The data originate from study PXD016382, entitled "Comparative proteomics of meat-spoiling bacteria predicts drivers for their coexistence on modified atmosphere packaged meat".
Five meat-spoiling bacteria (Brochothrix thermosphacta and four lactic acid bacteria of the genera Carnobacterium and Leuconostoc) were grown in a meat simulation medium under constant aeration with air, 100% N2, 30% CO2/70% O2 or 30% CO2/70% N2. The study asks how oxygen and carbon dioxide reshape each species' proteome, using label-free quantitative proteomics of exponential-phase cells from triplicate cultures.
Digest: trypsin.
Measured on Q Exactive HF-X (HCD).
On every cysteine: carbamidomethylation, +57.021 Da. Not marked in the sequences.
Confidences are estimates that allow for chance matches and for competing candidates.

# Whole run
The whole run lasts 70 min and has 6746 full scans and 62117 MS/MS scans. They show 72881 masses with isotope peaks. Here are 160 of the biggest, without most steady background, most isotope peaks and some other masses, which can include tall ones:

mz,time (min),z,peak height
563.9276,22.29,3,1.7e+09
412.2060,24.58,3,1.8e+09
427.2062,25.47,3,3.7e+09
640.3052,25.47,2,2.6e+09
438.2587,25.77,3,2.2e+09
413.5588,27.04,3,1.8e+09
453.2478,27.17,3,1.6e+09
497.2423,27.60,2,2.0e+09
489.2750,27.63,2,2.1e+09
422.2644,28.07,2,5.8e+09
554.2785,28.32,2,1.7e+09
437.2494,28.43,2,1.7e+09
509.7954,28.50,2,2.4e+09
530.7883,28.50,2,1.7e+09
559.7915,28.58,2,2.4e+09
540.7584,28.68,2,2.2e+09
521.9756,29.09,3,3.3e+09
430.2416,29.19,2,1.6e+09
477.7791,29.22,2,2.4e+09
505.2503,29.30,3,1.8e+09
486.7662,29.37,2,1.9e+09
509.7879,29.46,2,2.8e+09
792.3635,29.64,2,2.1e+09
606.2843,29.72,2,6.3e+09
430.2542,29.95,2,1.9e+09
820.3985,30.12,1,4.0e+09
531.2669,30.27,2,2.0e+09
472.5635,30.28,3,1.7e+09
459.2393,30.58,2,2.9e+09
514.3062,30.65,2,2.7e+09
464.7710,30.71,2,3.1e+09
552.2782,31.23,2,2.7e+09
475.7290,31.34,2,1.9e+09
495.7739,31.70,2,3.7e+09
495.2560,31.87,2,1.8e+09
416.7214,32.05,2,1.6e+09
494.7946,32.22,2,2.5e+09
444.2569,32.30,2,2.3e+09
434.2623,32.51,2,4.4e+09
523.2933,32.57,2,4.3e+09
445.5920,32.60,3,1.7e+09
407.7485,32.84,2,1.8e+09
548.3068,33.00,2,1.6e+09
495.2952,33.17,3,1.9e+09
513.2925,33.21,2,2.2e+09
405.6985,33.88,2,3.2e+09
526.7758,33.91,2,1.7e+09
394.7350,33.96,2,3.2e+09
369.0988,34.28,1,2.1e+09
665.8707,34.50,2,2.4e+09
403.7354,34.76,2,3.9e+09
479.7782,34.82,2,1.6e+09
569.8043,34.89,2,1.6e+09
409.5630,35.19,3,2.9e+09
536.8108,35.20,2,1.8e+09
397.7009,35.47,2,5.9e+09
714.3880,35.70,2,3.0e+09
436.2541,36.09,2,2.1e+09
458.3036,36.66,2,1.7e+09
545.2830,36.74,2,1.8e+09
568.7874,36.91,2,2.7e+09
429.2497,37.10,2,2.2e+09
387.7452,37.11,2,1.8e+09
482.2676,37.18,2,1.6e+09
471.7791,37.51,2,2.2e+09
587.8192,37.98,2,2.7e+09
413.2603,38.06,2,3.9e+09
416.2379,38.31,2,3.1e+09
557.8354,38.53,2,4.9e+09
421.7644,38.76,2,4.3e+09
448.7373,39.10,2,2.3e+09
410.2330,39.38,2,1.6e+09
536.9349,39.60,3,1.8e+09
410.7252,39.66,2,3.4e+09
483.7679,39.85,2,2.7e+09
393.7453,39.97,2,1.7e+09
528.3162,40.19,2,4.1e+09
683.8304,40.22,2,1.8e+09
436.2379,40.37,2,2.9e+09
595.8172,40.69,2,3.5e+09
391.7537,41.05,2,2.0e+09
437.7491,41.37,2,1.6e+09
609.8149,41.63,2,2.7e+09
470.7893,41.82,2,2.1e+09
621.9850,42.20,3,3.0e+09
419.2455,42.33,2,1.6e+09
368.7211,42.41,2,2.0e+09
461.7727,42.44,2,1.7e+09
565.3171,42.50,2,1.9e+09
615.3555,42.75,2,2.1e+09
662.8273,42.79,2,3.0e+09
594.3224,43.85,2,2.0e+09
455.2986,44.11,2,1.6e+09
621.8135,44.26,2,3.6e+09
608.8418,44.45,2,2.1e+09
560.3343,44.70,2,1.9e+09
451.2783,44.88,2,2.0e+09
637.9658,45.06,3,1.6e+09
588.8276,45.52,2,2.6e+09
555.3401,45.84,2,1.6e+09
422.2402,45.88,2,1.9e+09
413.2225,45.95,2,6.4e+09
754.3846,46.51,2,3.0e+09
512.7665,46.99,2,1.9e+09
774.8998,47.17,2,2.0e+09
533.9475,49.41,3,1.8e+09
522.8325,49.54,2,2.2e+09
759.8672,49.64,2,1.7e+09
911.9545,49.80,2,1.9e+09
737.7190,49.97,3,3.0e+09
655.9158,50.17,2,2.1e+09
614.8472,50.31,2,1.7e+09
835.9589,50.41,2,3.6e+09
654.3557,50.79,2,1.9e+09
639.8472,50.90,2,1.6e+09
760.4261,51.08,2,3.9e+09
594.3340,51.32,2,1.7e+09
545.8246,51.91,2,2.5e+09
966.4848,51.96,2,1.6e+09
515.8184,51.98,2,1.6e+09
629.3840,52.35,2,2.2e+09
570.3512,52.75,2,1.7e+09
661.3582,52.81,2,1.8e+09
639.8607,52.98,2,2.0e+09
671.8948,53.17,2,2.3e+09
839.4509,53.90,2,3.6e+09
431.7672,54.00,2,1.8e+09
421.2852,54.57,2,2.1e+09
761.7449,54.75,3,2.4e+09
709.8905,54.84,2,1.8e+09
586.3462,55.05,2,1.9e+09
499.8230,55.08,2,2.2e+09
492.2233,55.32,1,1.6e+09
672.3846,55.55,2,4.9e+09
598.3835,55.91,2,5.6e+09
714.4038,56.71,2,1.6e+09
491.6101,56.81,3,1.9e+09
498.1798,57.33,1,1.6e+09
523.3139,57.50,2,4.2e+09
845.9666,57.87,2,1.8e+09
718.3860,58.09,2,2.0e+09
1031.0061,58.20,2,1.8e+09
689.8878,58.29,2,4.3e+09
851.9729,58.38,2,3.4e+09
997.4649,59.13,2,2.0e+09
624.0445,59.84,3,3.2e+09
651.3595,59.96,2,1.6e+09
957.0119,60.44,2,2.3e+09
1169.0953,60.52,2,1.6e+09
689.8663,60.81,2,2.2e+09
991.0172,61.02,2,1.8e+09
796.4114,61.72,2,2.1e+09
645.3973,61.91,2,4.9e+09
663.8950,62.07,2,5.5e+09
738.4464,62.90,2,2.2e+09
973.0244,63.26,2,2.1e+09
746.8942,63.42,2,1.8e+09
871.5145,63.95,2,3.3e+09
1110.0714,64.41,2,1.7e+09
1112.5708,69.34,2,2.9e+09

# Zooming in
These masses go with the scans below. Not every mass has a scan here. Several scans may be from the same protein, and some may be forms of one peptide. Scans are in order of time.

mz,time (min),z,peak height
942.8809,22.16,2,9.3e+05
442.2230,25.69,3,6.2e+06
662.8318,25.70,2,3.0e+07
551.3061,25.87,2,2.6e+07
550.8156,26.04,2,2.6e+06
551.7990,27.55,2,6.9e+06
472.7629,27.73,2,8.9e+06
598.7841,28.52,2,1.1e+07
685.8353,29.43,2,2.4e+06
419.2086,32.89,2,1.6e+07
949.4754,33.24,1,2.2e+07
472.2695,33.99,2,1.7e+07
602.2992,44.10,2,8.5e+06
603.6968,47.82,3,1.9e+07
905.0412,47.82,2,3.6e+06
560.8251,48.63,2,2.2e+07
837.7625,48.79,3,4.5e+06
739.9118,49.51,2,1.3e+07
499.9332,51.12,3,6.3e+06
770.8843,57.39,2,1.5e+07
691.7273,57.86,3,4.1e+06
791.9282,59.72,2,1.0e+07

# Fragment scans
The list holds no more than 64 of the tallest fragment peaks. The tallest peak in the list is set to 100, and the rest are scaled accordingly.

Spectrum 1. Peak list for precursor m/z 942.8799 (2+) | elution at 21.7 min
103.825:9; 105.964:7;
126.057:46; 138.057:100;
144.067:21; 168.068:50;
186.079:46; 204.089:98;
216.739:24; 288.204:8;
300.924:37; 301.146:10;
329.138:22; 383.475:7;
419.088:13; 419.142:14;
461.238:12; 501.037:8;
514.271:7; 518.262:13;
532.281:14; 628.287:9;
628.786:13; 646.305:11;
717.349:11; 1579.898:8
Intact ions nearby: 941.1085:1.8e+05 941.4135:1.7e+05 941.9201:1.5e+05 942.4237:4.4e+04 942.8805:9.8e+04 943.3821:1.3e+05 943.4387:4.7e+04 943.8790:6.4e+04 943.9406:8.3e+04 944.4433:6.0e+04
Fragment ions: -
Top candidate: no confident match

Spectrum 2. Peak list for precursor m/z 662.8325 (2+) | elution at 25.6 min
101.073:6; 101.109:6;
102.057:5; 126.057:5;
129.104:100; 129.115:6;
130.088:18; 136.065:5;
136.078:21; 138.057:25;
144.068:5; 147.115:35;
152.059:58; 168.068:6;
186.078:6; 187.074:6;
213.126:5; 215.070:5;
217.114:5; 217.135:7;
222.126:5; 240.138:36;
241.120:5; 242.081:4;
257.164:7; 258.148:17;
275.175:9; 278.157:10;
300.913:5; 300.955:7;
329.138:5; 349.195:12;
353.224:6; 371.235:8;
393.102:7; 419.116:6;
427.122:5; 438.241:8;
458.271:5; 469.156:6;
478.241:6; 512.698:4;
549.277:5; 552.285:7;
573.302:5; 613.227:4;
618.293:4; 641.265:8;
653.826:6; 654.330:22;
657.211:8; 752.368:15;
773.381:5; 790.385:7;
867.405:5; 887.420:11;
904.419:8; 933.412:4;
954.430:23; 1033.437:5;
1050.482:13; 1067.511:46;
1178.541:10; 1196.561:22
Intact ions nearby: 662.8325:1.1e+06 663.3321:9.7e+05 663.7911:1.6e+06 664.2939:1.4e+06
Fragment ions: {"101.073": "imm. Q", "101.109": "a1", "102.057": "imm. E", "129.104": "y1-H2O", "130.088": "y1-NH3", "136.078": "imm. Y", "147.115": "y1", "187.074": "int. DA", "240.138": "b2-H2O", "241.120": "b2-NH3", "257.164": "y2-H2O", "258.148": "b2", "275.175": "y2", "353.224": "b3-H2O", "371.235": "b3", "438.241": "y3", "458.271": "b4", "552.285": "y4", "573.302": "b5", "653.826": "p-H2O++", "752.368": "y6", "773.381": "b7", "867.405": "y7", "887.420": "b8", "954.430": "y8", "1050.482": "b9", "1067.511": "y9", "1178.541": "b10", "1196.561": "y10"}
Top candidate: KELSDAENYQK - near certain, 99%
Protein: Single-stranded-DNA-specific exonuclease RecJ (recJ, A0A7Z8CYG0)

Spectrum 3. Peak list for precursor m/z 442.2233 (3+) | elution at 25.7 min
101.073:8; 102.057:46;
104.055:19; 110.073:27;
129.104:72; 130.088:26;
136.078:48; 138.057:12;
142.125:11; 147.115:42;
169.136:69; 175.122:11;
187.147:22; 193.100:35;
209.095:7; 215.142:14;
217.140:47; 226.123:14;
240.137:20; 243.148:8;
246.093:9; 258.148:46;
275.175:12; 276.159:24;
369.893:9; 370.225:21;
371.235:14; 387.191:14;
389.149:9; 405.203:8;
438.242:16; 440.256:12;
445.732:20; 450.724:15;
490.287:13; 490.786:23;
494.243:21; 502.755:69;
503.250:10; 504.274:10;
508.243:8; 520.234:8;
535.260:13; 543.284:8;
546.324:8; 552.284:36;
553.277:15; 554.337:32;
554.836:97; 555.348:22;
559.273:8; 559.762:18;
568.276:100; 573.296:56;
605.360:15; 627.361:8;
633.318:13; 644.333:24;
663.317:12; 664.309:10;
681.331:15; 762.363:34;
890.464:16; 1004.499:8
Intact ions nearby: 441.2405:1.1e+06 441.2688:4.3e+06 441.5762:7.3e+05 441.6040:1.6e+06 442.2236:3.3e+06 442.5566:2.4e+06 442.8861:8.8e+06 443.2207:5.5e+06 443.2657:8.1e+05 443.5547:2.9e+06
The same neutral mass as scan 2, at another charge and at about the same time. Shared peaks include that scan's b2, b3, b5, y1, y2, y3 and y4.
Fragment ions: {"101.073": "imm. Q", "102.057": "imm. E", "129.104": "y1-H2O", "130.088": "y1-NH3", "136.078": "imm. Y", "147.115": "y1", "240.137": "b2-H2O", "258.148": "b2", "275.175": "y2", "371.235": "b3", "387.191": "b7++", "438.242": "y3", "440.256": "b4-H2O", "535.260": "y4-NH3", "552.284": "y4", "573.296": "b5", "644.333": "b6", "663.317": "y5-H2O", "681.331": "y5"}
Top candidate: KELSDAENYQK - near certain, 99%
Protein: Single-stranded-DNA-specific exonuclease RecJ (recJ, A0A7Z8CYG0)

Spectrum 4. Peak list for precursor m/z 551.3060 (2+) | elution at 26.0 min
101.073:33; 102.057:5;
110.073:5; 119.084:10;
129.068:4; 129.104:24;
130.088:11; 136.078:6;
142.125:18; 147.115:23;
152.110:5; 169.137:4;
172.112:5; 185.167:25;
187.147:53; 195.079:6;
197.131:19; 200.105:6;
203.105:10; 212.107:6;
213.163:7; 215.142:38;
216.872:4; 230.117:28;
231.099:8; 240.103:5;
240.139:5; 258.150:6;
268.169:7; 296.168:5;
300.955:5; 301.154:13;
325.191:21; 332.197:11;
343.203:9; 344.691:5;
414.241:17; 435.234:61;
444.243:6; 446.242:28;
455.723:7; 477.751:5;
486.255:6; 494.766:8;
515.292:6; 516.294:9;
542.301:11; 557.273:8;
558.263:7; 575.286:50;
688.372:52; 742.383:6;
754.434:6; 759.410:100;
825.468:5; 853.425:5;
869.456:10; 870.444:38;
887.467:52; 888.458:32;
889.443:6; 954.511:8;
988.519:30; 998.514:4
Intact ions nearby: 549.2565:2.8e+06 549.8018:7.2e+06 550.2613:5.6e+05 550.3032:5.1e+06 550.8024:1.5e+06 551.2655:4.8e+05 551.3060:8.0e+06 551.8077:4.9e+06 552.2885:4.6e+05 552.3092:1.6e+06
Fragment ions: {"101.073": "imm. Q", "102.057": "imm. E", "129.104": "y1-H2O", "130.088": "y1-NH3", "147.115": "y1", "172.112": "int. QA-CO", "187.147": "a2", "197.131": "b2-H2O", "200.105": "int. QA", "212.107": "int. TQ-H2O", "215.142": "b2", "230.117": "int. TQ", "258.150": "y2-NH3", "301.154": "int. TQA", "325.191": "b3-H2O", "332.197": "y3", "343.203": "b3", "344.691": "y6++", "414.241": "b4", "435.234": "y8-H2O++", "444.243": "y8++", "446.242": "y4", "486.255": "y9-NH3++", "494.766": "y9++", "542.301": "p-H2O++", "557.273": "y5-H2O", "558.263": "y5-NH3", "575.286": "y5", "688.372": "y6", "742.383": "y7-NH3", "759.410": "y7", "869.456": "y8-H2O", "870.444": "y8-NH3", "887.467": "y8", "988.519": "y9"}
Top candidate: ITQAIENGQK - near certain, 99%
Protein: Single-stranded-DNA-specific exonuclease RecJ (recJ, A0A7Z8CYG0)

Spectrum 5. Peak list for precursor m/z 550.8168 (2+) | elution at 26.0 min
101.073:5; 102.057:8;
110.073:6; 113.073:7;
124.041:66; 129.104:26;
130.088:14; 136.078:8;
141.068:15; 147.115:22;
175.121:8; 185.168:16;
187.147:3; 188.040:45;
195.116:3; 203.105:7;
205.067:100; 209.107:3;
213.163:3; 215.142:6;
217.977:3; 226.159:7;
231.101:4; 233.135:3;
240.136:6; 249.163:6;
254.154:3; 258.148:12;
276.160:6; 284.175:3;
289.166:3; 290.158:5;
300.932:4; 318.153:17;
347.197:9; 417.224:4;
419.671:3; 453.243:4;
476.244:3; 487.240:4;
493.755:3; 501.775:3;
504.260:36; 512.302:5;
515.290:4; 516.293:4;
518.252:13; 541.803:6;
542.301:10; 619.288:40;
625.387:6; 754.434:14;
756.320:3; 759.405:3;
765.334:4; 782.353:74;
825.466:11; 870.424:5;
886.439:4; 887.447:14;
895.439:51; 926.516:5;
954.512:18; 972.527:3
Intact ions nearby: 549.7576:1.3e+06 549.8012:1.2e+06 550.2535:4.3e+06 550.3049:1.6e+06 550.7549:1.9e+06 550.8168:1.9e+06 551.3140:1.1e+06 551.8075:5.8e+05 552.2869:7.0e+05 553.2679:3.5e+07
Fragment ions: {"101.073": "imm. Q", "102.057": "imm. E", "129.104": "y1-H2O", "130.088": "y1-NH3", "147.115": "y1", "258.148": "y2-H2O", "276.160": "y2", "347.197": "y3", "476.244": "y4", "512.302": "b4", "541.803": "p-H2O++", "542.301": "p-NH3++", "625.387": "b5", "754.434": "b6", "825.466": "b7", "926.516": "y8-H2O", "954.512": "b8"}
Top candidate: RLNQIEAEK - near certain, 99%
Protein: Single-stranded-DNA-specific exonuclease RecJ (recJ, A0A7Z8CYG0)
Likely interfering peptide: GM[Oxidation]IYDSQNR [z=2] - y1 175.121, b2 205.067, y2 289.166, b3 318.153, y3 417.224, y4 504.260, y5 619.288, y6 782.353, y7 895.439

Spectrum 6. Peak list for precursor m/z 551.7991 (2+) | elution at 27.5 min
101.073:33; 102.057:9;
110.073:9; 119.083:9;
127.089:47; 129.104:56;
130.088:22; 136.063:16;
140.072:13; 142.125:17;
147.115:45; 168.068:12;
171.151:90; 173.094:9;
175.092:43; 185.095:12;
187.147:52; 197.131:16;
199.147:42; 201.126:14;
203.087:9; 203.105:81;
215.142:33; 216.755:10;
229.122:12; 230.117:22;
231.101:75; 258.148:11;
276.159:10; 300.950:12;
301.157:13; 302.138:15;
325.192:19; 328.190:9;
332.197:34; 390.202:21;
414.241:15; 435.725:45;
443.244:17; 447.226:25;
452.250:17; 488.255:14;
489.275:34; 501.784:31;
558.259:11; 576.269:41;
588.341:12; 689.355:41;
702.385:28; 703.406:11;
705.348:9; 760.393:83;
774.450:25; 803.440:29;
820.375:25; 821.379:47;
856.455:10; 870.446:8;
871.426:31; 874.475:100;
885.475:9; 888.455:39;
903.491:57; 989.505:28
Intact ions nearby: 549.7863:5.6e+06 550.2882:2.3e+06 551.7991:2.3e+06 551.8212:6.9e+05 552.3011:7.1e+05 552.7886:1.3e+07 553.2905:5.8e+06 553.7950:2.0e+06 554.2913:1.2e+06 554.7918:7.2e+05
Against scan 4, this peptide measures about 0.99 Da heavier. Shared peaks include scan 4's b2, b4, y1 and y3. Moved by the same mass: that scan's y4 to 447.226, y5 to 576.269, y6 to 689.355, y7 to 760.393, y8 to 888.455.
Fragment ions: {"101.073": "imm. Q", "102.057": "imm. E", "129.104": "y1-H2O", "130.088": "y1-NH3", "147.115": "y1", "187.147": "a2", "197.131": "b2-H2O", "215.142": "b2", "258.148": "y2-NH3", "301.157": "int. TQA", "325.192": "b3-H2O", "332.197": "y3", "414.241": "b4", "435.725": "y8-H2O++", "447.226": "y4", "558.259": "y5-H2O", "576.269": "y5", "689.355": "y6", "760.393": "y7", "870.446": "y8-H2O", "871.426": "y8-NH3", "888.455": "y8", "989.505": "y9"}
Top candidate: ITQAIEN[Deamidated]GQK - near certain, 98%
Protein: Single-stranded-DNA-specific exonuclease RecJ (recJ, A0A7Z8CYG0)

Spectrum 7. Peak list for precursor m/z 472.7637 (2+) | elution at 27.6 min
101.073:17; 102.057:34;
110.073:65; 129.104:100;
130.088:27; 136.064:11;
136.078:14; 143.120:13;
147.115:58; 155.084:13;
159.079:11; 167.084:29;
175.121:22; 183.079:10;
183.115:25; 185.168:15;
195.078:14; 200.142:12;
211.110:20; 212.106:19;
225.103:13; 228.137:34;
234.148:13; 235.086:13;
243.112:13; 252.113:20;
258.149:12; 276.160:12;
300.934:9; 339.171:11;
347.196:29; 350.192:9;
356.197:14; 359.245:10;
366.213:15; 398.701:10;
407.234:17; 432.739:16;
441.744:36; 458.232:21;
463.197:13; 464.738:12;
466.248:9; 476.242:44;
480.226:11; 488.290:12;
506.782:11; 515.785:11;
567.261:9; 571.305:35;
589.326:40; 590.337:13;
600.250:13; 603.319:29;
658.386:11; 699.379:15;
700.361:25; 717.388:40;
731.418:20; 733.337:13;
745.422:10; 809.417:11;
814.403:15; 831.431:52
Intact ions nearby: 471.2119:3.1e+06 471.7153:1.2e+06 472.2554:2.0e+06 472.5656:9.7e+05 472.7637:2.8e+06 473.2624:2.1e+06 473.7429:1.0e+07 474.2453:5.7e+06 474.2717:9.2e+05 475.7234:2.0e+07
Against scan 5, this peptide measures about 156.11 Da lighter. Shared peaks include scan 5's y1, y2, y3 and y4. Moved by the same mass: scan 5's b4 to 356.197 (b3 here).
Fragment ions: {"101.073": "imm. Q", "102.057": "imm. E", "129.104": "y1-H2O", "130.088": "y1-NH3", "147.115": "y1", "200.142": "a2", "211.110": "b2-NH3", "228.137": "b2", "258.149": "y2-H2O", "276.160": "y2", "339.171": "b3-NH3", "347.196": "y3", "350.192": "y6-H2O++", "356.197": "b3", "458.232": "y4-H2O", "476.242": "y4", "589.326": "y5", "699.379": "y6-H2O", "700.361": "y6-NH3", "717.388": "y6", "814.403": "y7-NH3", "831.431": "y7"}
Top candidate: LNQIEAEK - near certain, 99%
Protein: Single-stranded-DNA-specific exonuclease RecJ (recJ, A0A7Z8CYG0)

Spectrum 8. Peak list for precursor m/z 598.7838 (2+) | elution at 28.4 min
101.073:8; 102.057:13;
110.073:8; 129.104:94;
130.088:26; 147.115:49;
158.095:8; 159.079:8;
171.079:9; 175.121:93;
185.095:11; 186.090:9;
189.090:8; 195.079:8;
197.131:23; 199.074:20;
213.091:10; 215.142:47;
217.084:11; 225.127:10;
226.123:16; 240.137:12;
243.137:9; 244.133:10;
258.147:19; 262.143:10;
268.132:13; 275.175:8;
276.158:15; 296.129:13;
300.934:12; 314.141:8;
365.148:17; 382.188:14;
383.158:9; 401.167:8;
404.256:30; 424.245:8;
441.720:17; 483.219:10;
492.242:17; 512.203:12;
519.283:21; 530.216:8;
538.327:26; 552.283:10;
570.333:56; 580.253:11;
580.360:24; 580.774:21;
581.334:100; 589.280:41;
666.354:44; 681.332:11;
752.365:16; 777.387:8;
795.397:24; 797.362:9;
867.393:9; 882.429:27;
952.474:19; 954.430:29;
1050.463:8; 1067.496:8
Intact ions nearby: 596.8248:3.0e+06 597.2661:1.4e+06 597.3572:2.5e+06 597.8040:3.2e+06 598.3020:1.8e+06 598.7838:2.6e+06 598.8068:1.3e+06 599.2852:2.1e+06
Against scan 3, the neutral mass is about 128.10 Da lighter. Shared peaks include that scan's y1, y2, y4 and y5. Moved by the same mass: scan 3's b3 to 243.137 (b2 here).
Fragment ions: {"101.073": "imm. Q", "102.057": "a1", "129.104": "y1-H2O", "130.088": "y1-NH3", "147.115": "y1", "215.142": "a2", "225.127": "b2-H2O", "243.137": "b2", "258.147": "y2-NH3", "275.175": "y2", "552.283": "y4", "681.332": "y5", "752.365": "y6", "867.393": "y7", "954.430": "y8", "1050.463": "b9"}
Top candidate: ELSDAENYQK - near certain, 99%
Protein: Single-stranded-DNA-specific exonuclease RecJ (recJ, A0A7Z8CYG0)

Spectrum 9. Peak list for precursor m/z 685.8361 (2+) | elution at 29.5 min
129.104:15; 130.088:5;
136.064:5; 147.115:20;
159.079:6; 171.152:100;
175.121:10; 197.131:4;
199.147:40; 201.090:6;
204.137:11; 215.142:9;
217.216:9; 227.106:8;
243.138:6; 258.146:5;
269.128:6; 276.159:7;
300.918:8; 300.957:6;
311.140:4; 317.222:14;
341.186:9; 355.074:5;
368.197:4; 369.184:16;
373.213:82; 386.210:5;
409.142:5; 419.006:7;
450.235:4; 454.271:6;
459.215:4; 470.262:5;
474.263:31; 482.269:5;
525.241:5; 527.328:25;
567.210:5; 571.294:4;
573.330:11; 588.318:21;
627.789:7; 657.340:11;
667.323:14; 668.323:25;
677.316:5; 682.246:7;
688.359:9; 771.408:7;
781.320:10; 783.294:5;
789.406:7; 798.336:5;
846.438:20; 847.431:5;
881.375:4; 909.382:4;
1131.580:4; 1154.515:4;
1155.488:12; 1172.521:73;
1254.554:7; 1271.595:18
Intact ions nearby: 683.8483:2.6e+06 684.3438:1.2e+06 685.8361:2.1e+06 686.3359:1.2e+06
Fragment ions: -
Top candidate: no reliable match

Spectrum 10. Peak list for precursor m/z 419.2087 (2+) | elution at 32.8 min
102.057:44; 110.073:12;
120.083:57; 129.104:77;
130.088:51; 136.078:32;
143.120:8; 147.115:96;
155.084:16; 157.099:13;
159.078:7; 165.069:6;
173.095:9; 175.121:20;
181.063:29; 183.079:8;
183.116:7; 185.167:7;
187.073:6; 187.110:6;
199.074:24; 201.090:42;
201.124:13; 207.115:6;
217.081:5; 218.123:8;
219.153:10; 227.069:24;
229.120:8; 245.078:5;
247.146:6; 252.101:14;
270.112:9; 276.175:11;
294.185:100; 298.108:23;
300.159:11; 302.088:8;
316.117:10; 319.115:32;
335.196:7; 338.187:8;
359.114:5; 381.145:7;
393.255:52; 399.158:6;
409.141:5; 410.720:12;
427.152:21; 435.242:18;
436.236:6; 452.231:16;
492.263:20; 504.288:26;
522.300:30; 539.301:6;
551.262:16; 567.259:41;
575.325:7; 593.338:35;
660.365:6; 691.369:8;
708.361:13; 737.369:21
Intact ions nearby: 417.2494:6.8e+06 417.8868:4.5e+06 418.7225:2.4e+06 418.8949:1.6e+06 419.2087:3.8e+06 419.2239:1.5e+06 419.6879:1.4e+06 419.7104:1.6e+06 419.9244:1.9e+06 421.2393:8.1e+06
Fragment ions: {"102.057": "a1", "120.083": "imm. F", "129.104": "y1-H2O", "130.088": "y1-NH3", "147.115": "y1", "159.078": "int. DA-CO", "173.095": "int. AE-CO", "183.079": "int. AE-H2O", "187.073": "int. DA", "201.090": "int. AE", "201.124": "int. EV-CO", "219.153": "int. VF-CO", "227.069": "b2-H2O", "229.120": "int. EV", "245.078": "b2", "247.146": "int. VF", "276.175": "y2-H2O", "294.185": "y2", "298.108": "b3-H2O", "300.159": "int. AEV", "316.117": "b3", "393.255": "y3", "427.152": "b4-H2O", "504.288": "y4-H2O", "522.300": "y4", "575.325": "y5-H2O", "593.338": "y5", "708.361": "y6"}
Top candidate: EDAEVFK - near certain, 99%
Protein: Single-stranded-DNA-specific exonuclease RecJ (recJ, A0A7Z8CYG0)

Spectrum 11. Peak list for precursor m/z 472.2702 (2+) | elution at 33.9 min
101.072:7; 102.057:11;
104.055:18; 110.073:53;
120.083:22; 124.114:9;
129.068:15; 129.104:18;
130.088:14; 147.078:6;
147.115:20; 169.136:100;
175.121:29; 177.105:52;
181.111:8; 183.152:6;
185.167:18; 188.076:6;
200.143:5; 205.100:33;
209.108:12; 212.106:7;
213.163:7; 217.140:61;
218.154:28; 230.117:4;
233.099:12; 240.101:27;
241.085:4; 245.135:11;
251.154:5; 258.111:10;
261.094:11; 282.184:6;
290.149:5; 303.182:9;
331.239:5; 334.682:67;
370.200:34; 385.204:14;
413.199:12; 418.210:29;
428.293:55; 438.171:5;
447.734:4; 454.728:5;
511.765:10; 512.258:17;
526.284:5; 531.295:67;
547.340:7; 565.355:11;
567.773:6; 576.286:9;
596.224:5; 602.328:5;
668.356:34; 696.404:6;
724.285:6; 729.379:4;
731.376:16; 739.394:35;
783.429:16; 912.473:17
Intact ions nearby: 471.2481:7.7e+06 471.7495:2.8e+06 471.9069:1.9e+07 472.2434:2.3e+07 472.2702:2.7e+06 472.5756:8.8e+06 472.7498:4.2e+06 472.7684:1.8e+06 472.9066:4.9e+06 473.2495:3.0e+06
Fragment ions: {"101.072": "imm. Q", "102.057": "imm. E", "175.121": "y1", "185.167": "a2", "213.163": "b2", "303.182": "y2", "418.210": "y3", "602.328": "y5", "731.376": "y6"}
Top candidate: IVELADQR - very likely, 90%
Protein: Organic hydroperoxide resistance protein (CKN69_10695, A0A2R8A0K5)
Likely interfering peptide: LMEQESMHPIAK [z=3] - y1 147.115, y2 218.154, b2 245.135, y3 331.239, y4 428.293, y5 565.355, y7 783.429, y8 912.473

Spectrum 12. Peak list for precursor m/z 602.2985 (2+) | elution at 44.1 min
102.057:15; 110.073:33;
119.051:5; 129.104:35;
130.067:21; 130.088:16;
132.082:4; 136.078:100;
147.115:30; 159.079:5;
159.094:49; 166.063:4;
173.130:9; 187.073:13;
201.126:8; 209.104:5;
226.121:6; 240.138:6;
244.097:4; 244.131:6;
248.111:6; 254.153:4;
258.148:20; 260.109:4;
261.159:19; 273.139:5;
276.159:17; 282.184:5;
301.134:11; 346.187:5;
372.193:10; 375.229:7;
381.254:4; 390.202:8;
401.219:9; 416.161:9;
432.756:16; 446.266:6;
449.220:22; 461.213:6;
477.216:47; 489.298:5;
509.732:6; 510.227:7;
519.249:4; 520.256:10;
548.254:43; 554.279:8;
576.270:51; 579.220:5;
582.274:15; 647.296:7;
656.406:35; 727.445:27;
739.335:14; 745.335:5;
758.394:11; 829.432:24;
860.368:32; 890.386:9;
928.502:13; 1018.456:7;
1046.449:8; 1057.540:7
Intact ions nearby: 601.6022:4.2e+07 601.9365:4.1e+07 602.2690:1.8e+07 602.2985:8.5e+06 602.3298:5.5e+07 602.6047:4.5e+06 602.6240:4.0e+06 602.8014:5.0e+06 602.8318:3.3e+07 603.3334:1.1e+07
Fragment ions: {"102.057": "imm. E", "159.094": "imm. W", "173.130": "a2", "201.126": "b2", "346.187": "y3", "461.213": "y4", "647.296": "y5", "890.386": "y7"}
Top candidate: LSINEWN[Deamidated]GNR - likely, 65%
Protein: Single-stranded-DNA-specific exonuclease RecJ (recJ, A0A7Z8CYG0), if the peptide is right

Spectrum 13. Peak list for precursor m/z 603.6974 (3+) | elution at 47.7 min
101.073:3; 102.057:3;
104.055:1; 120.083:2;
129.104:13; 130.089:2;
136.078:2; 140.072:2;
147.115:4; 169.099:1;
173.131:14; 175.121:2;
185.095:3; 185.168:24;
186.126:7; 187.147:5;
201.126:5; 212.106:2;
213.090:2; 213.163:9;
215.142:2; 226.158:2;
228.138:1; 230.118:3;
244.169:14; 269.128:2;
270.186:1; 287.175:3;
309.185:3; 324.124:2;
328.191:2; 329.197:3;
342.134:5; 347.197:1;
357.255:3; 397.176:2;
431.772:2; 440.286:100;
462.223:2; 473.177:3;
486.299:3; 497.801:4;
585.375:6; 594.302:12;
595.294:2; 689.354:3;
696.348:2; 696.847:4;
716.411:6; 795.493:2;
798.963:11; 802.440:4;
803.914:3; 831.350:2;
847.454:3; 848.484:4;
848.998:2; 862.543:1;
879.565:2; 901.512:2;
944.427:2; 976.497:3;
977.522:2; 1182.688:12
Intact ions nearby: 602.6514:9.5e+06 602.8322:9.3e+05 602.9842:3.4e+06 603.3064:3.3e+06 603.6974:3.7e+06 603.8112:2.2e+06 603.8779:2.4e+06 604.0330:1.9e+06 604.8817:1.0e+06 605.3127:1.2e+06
Fragment ions: {"102.057": "imm. E", "129.104": "y1-H2O", "130.089": "y1-NH3", "147.115": "y1", "185.168": "a2", "212.106": "int. GAT-H2O", "213.163": "b2", "228.138": "int. VGA", "230.118": "int. GAT", "270.186": "b3", "287.175": "int. TGK", "347.197": "y3", "462.223": "y4", "689.354": "y6", "798.963": "y16++", "802.440": "y7", "901.512": "y8", "1182.688": "y11"}
Top candidate: IVGATGKPALVLNIDAEK - near certain, 99%
Protein: Single-stranded-DNA-specific exonuclease RecJ (recJ, A0A7Z8CYG0)

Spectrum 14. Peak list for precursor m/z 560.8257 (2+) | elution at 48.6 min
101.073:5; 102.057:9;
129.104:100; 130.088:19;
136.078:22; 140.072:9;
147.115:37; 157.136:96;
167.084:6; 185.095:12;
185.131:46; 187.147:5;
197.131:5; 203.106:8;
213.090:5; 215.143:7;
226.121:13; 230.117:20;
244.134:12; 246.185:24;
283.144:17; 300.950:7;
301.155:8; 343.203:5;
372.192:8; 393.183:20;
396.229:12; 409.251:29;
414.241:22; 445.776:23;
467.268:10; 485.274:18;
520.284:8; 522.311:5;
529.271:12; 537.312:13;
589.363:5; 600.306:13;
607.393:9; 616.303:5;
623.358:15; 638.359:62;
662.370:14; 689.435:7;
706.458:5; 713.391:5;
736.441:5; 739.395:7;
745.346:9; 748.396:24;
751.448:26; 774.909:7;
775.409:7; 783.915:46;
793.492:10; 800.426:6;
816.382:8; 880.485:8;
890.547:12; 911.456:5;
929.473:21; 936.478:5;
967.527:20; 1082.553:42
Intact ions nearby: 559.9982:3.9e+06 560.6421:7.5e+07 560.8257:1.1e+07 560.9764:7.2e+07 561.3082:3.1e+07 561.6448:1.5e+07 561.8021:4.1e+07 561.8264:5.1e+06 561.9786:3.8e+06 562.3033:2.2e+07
Fragment ions: {"102.057": "a1", "129.104": "y1-H2O", "130.088": "y1-NH3", "136.078": "imm. Y", "147.115": "y1", "203.106": "a2", "213.090": "b2-H2O", "445.776": "y8++", "607.393": "y5", "689.435": "y6-NH3", "706.458": "y6", "793.492": "y7", "890.547": "y8"}
Top candidate: ETPSVYLLAK - near certain, 99%
Protein: Single-stranded-DNA-specific exonuclease RecJ (recJ, A0A7Z8CYG0)
Likely interfering peptide: LAGDKLDSEITQYVK [z=3] - b2 185.131, y2 246.185, y3 409.251, y4 537.312, y5 638.359, b7 713.391, y6 751.448, b8 800.426, y7 880.485, b9 929.473, y8 967.527, y9 1082.553

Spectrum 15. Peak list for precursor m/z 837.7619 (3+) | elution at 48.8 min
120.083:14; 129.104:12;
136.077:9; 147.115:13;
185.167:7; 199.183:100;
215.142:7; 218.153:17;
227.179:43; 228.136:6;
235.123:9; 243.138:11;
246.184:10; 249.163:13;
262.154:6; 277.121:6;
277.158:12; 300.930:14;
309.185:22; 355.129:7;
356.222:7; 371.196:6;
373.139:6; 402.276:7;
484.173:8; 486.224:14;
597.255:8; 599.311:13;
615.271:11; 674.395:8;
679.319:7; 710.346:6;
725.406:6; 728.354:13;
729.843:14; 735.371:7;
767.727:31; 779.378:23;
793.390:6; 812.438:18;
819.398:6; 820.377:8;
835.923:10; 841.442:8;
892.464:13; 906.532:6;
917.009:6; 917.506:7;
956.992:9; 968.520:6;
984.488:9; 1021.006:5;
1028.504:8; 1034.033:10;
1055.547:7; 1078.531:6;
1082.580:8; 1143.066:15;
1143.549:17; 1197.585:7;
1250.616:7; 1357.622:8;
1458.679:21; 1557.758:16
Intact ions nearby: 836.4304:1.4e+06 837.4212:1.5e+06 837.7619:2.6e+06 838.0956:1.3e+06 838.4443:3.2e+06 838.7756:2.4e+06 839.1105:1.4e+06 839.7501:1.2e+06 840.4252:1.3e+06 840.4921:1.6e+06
Fragment ions: {"129.104": "y1-H2O", "147.115": "y1", "199.183": "a2", "215.142": "int. IE-CO", "218.153": "y2", "227.179": "b2", "243.138": "int. IE", "356.222": "b3", "371.196": "int. GAEL", "373.139": "int. EDGA", "402.276": "y4", "599.311": "b6", "679.319": "y13++", "710.346": "b7-H2O", "725.406": "y7", "728.354": "b7", "729.843": "y14++", "779.378": "y15++", "812.438": "y8", "835.923": "y16++", "841.442": "b8", "892.464": "y17++", "956.992": "y18++", "968.520": "y10", "1021.006": "y20++", "1078.531": "y21++", "1082.580": "y11", "1143.066": "y22++", "1197.585": "y12", "1357.622": "y13", "1458.679": "y14", "1557.758": "y15"}
Top candidate: LIEDGAELIVTCDNGVSGHEAIAK - near certain, 99%
Protein: Single-stranded-DNA-specific exonuclease RecJ (recJ, A0A7Z8CYG0)

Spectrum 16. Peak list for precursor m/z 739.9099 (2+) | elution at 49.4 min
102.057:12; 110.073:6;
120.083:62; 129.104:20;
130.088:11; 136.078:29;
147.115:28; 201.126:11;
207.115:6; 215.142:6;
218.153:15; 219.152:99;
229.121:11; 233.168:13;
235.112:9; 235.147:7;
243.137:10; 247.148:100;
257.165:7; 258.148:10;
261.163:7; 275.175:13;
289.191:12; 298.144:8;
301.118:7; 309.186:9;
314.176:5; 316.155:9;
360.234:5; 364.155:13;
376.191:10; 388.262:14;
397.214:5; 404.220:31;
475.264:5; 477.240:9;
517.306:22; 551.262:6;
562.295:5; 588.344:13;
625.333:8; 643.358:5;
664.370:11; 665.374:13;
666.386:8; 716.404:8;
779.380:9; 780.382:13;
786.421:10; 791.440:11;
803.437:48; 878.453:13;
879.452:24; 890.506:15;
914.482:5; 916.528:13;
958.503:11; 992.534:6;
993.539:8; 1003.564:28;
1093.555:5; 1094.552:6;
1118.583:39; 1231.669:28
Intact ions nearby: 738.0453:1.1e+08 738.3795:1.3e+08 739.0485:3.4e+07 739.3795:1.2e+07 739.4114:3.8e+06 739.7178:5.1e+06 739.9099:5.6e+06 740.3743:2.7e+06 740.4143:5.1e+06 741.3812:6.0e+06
Fragment ions: {"102.057": "imm. E", "120.083": "imm. F", "129.104": "y1-H2O", "130.088": "y1-NH3", "147.115": "y1", "201.126": "int. SL", "215.142": "int. EI-CO", "219.152": "a2", "229.121": "int. ID", "233.168": "int. FI-CO", "243.137": "int. EI", "247.148": "b2", "257.165": "y2-H2O", "258.148": "y2-NH3", "261.163": "int. FI", "275.175": "y2", "298.144": "int. IDS-H2O", "314.176": "int. AEI", "316.155": "int. IDS", "360.234": "b3", "376.191": "int. FID", "388.262": "y3", "475.264": "b4", "517.306": "y4", "562.295": "b5", "588.344": "y5", "716.404": "y6", "803.437": "y7", "916.528": "y8", "1003.564": "y9", "1118.583": "y10", "1231.669": "y11"}
Top candidate: VFIDSLSQAEIQK selected as M+1 - near certain, 99%
Protein: Organic hydroperoxide resistance protein (CKN69_10695, A0A2R8A0K5)

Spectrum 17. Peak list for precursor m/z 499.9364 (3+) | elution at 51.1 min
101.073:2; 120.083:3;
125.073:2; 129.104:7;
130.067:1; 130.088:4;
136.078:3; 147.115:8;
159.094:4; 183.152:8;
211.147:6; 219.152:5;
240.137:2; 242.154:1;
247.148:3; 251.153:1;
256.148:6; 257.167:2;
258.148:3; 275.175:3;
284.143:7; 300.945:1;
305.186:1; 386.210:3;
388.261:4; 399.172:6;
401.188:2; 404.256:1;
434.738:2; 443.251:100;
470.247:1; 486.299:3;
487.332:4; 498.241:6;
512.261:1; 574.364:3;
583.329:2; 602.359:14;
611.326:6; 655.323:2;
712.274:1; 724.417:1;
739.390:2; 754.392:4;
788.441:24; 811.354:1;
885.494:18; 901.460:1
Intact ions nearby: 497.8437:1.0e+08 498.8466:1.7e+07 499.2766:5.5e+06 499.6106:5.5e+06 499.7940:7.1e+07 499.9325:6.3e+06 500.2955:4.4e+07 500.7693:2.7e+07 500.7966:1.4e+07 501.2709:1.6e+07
Fragment ions: {"129.104": "y1-H2O", "130.088": "y1-NH3", "147.115": "y1", "159.094": "imm. W", "305.186": "y3", "404.256": "y4", "574.364": "y6", "712.274": "b6", "811.354": "b7"}
Top candidate: SDWHEGVLGIVASK - very likely, 90%
Protein: Single-stranded-DNA-specific exonuclease RecJ (recJ, A0A7Z8CYG0)
Likely interfering peptide: IPWDVLQK [z=2] - b2 211.147, y2 275.175, y3 388.261, y4 487.332, b4 512.261, y5 602.359, b5 611.326, b6 724.417, y6 788.441, y7 885.494

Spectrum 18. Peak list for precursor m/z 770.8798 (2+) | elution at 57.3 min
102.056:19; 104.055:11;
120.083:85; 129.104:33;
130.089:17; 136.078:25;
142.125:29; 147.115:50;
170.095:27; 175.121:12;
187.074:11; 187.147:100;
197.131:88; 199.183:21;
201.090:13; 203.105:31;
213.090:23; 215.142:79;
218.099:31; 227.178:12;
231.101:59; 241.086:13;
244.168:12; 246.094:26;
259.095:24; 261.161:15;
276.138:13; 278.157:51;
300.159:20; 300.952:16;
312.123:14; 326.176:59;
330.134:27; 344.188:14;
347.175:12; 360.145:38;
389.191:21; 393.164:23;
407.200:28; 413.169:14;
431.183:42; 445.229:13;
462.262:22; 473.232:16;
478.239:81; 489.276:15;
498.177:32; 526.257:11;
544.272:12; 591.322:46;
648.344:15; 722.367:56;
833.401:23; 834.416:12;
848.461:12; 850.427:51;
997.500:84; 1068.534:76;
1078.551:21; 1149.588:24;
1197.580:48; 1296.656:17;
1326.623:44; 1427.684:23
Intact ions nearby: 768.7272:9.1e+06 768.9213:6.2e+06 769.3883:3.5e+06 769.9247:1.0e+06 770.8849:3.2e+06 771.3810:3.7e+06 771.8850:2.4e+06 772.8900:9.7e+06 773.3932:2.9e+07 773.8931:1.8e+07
Fragment ions: {"102.056": "imm. E", "104.055": "imm. M", "120.083": "imm. F", "129.104": "y1-H2O", "130.089": "y1-NH3", "147.115": "y1", "187.147": "a2", "197.131": "b2-H2O", "201.090": "int. EA", "203.105": "int. TE-CO", "213.090": "int. TE-H2O", "215.142": "b2", "231.101": "int. TE", "241.086": "int. EE-H2O", "259.095": "int. EE", "276.138": "int. FQ", "278.157": "y2", "312.123": "int. EEA-H2O", "326.176": "b3-H2O", "330.134": "int. EEA", "344.188": "b3", "347.175": "int. AFQ", "360.145": "int. TEE", "389.191": "y3-H2O", "407.200": "y3", "431.183": "int. TEEA", "473.232": "b4", "478.239": "y4", "526.257": "b5-H2O", "544.272": "b5", "591.322": "y5", "722.367": "y6", "833.401": "y7-NH3", "850.427": "y7", "997.500": "y8", "1068.534": "y9", "1197.580": "y10", "1326.623": "y11", "1427.684": "y12"}
Top candidate: ITEEAFQMIAEMK - very likely, 90%
Protein: a variant or close relative of Single-stranded-DNA-specific exonuclease RecJ (recJ, A0A7Z8CYG0)

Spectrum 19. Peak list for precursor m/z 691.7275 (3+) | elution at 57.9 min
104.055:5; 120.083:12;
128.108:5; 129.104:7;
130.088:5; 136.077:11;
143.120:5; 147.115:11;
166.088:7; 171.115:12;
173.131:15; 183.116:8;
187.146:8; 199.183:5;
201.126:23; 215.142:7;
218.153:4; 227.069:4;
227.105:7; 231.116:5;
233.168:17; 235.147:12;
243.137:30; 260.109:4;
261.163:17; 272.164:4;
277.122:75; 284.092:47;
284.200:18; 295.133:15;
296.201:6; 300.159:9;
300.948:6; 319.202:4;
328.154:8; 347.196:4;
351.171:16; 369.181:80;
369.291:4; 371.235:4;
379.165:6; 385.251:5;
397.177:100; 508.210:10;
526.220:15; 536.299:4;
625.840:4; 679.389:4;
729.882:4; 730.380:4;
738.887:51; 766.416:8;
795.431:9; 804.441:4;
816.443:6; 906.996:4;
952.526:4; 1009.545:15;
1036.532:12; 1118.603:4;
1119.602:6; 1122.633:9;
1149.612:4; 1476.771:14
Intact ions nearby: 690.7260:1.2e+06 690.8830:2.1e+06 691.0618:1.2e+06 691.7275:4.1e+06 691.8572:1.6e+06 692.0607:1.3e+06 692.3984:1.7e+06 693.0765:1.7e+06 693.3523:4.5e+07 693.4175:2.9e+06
Fragment ions: {"120.083": "imm. F", "129.104": "y1-H2O", "130.088": "y1-NH3", "136.077": "imm. Y", "147.115": "y1", "173.131": "a2", "183.116": "b2-H2O", "201.126": "b2", "218.153": "y2", "272.164": "int. TIG", "284.200": "int. IGL", "296.201": "b3-H2O", "319.202": "y3", "328.154": "int. PET", "371.235": "b4", "385.251": "int. TIGL", "625.840": "y11++", "679.389": "y6", "729.882": "y13-H2O++", "730.380": "y13-NH3++", "738.887": "y13++", "795.431": "y14++", "816.443": "y7", "1036.532": "y9", "1149.612": "y10", "1476.771": "y13"}
Top candidate: VTIGLIPETIGYHFNVTAK - near certain, 99%
Protein: Organic hydroperoxide resistance protein (CKN69_10695, A0A2R8A0K5)

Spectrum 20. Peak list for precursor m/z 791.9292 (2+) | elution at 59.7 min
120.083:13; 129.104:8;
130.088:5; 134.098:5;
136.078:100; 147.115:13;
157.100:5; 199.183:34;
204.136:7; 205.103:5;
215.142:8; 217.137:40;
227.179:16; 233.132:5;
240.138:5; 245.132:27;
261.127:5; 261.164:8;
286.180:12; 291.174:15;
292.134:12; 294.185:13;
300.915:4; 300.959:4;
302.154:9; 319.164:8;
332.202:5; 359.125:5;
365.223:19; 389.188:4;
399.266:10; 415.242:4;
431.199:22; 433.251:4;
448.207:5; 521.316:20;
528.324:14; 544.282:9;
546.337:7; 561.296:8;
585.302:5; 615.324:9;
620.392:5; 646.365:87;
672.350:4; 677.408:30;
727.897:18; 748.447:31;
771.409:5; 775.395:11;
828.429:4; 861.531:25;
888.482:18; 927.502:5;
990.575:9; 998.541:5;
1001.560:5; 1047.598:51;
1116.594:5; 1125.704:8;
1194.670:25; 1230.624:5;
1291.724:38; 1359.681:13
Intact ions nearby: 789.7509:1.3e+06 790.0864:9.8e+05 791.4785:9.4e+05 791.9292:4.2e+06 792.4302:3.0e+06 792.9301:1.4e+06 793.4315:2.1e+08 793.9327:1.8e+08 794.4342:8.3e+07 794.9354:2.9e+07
Fragment ions: {"120.083": "imm. F", "129.104": "y1-H2O", "130.088": "y1-NH3", "136.078": "imm. Y", "147.115": "y1", "157.100": "int. GV", "217.137": "int. PF-CO", "233.132": "int. YP-CO", "245.132": "int. PF", "261.127": "int. YP", "292.134": "b3", "294.185": "y2", "302.154": "int. PFG", "365.223": "y3", "389.188": "b4", "431.199": "int. PFGE", "521.316": "y5", "544.282": "int. PFGEL", "615.324": "int. PFGELA", "646.365": "y13++", "677.408": "y7", "727.897": "y14++", "748.447": "y8", "861.531": "y9", "990.575": "y10", "1047.598": "y11", "1194.670": "y12", "1291.724": "y13"}
Top candidate: GAYPFGELAGVGVAFK - near certain, 99%
Protein: Single-stranded-DNA-specific exonuclease RecJ (recJ, A0A7Z8CYG0)

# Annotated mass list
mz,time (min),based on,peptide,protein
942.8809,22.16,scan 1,unassigned,-
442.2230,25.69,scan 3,KELSDAENYQK,recJ
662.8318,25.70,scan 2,KELSDAENYQK,recJ
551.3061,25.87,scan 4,ITQAIENGQK,recJ
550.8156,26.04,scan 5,RLNQIEAEK,recJ
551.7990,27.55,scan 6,ITQAIEN[Deamidated]GQK,recJ
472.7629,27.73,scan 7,LNQIEAEK,recJ
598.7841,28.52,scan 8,ELSDAENYQK,recJ
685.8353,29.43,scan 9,unassigned,-
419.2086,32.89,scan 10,EDAEVFK,recJ
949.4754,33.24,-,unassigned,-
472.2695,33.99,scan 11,IVELADQR,Organic hydroperoxide resistance protein (A0A2R8A0K5)
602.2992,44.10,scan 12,LSINEWN[Deamidated]GNR (uncertain),"recJ, if the peptide is right"
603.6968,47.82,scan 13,IVGATGKPALVLNIDAEK,recJ
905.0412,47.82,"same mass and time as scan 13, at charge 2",IVGATGKPALVLNIDAEK,recJ
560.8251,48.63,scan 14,ETPSVYLLAK,recJ
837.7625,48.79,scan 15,LIEDGAELIVTCDNGVSGHEAIAK,recJ
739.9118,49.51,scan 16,VFIDSLSQAEIQK selected as M+1,Organic hydroperoxide resistance protein (A0A2R8A0K5)
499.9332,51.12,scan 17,SDWHEGVLGIVASK,recJ
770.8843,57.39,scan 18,ITEEAFQMIAEMK,a variant or close relative of recJ
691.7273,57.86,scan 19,VTIGLIPETIGYHFNVTAK,Organic hydroperoxide resistance protein (A0A2R8A0K5)
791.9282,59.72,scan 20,GAYPFGELAGVGVAFK,recJ

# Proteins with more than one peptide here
- Scans 2, 3, 4, 5, 6, 7, 8, 10, 13, 14, 15, 17, 18 and 20: 12 peptides of Single-stranded-DNA-specific exonuclease RecJ (recJ, A0A7Z8CYG0) or of its close relatives. Scan 12 may belong here too.
- Scans 11, 16 and 19: 3 peptides of Organic hydroperoxide resistance protein (CKN69_10695, A0A2R8A0K5). These scans cover residues 80-119 of its 140 residues.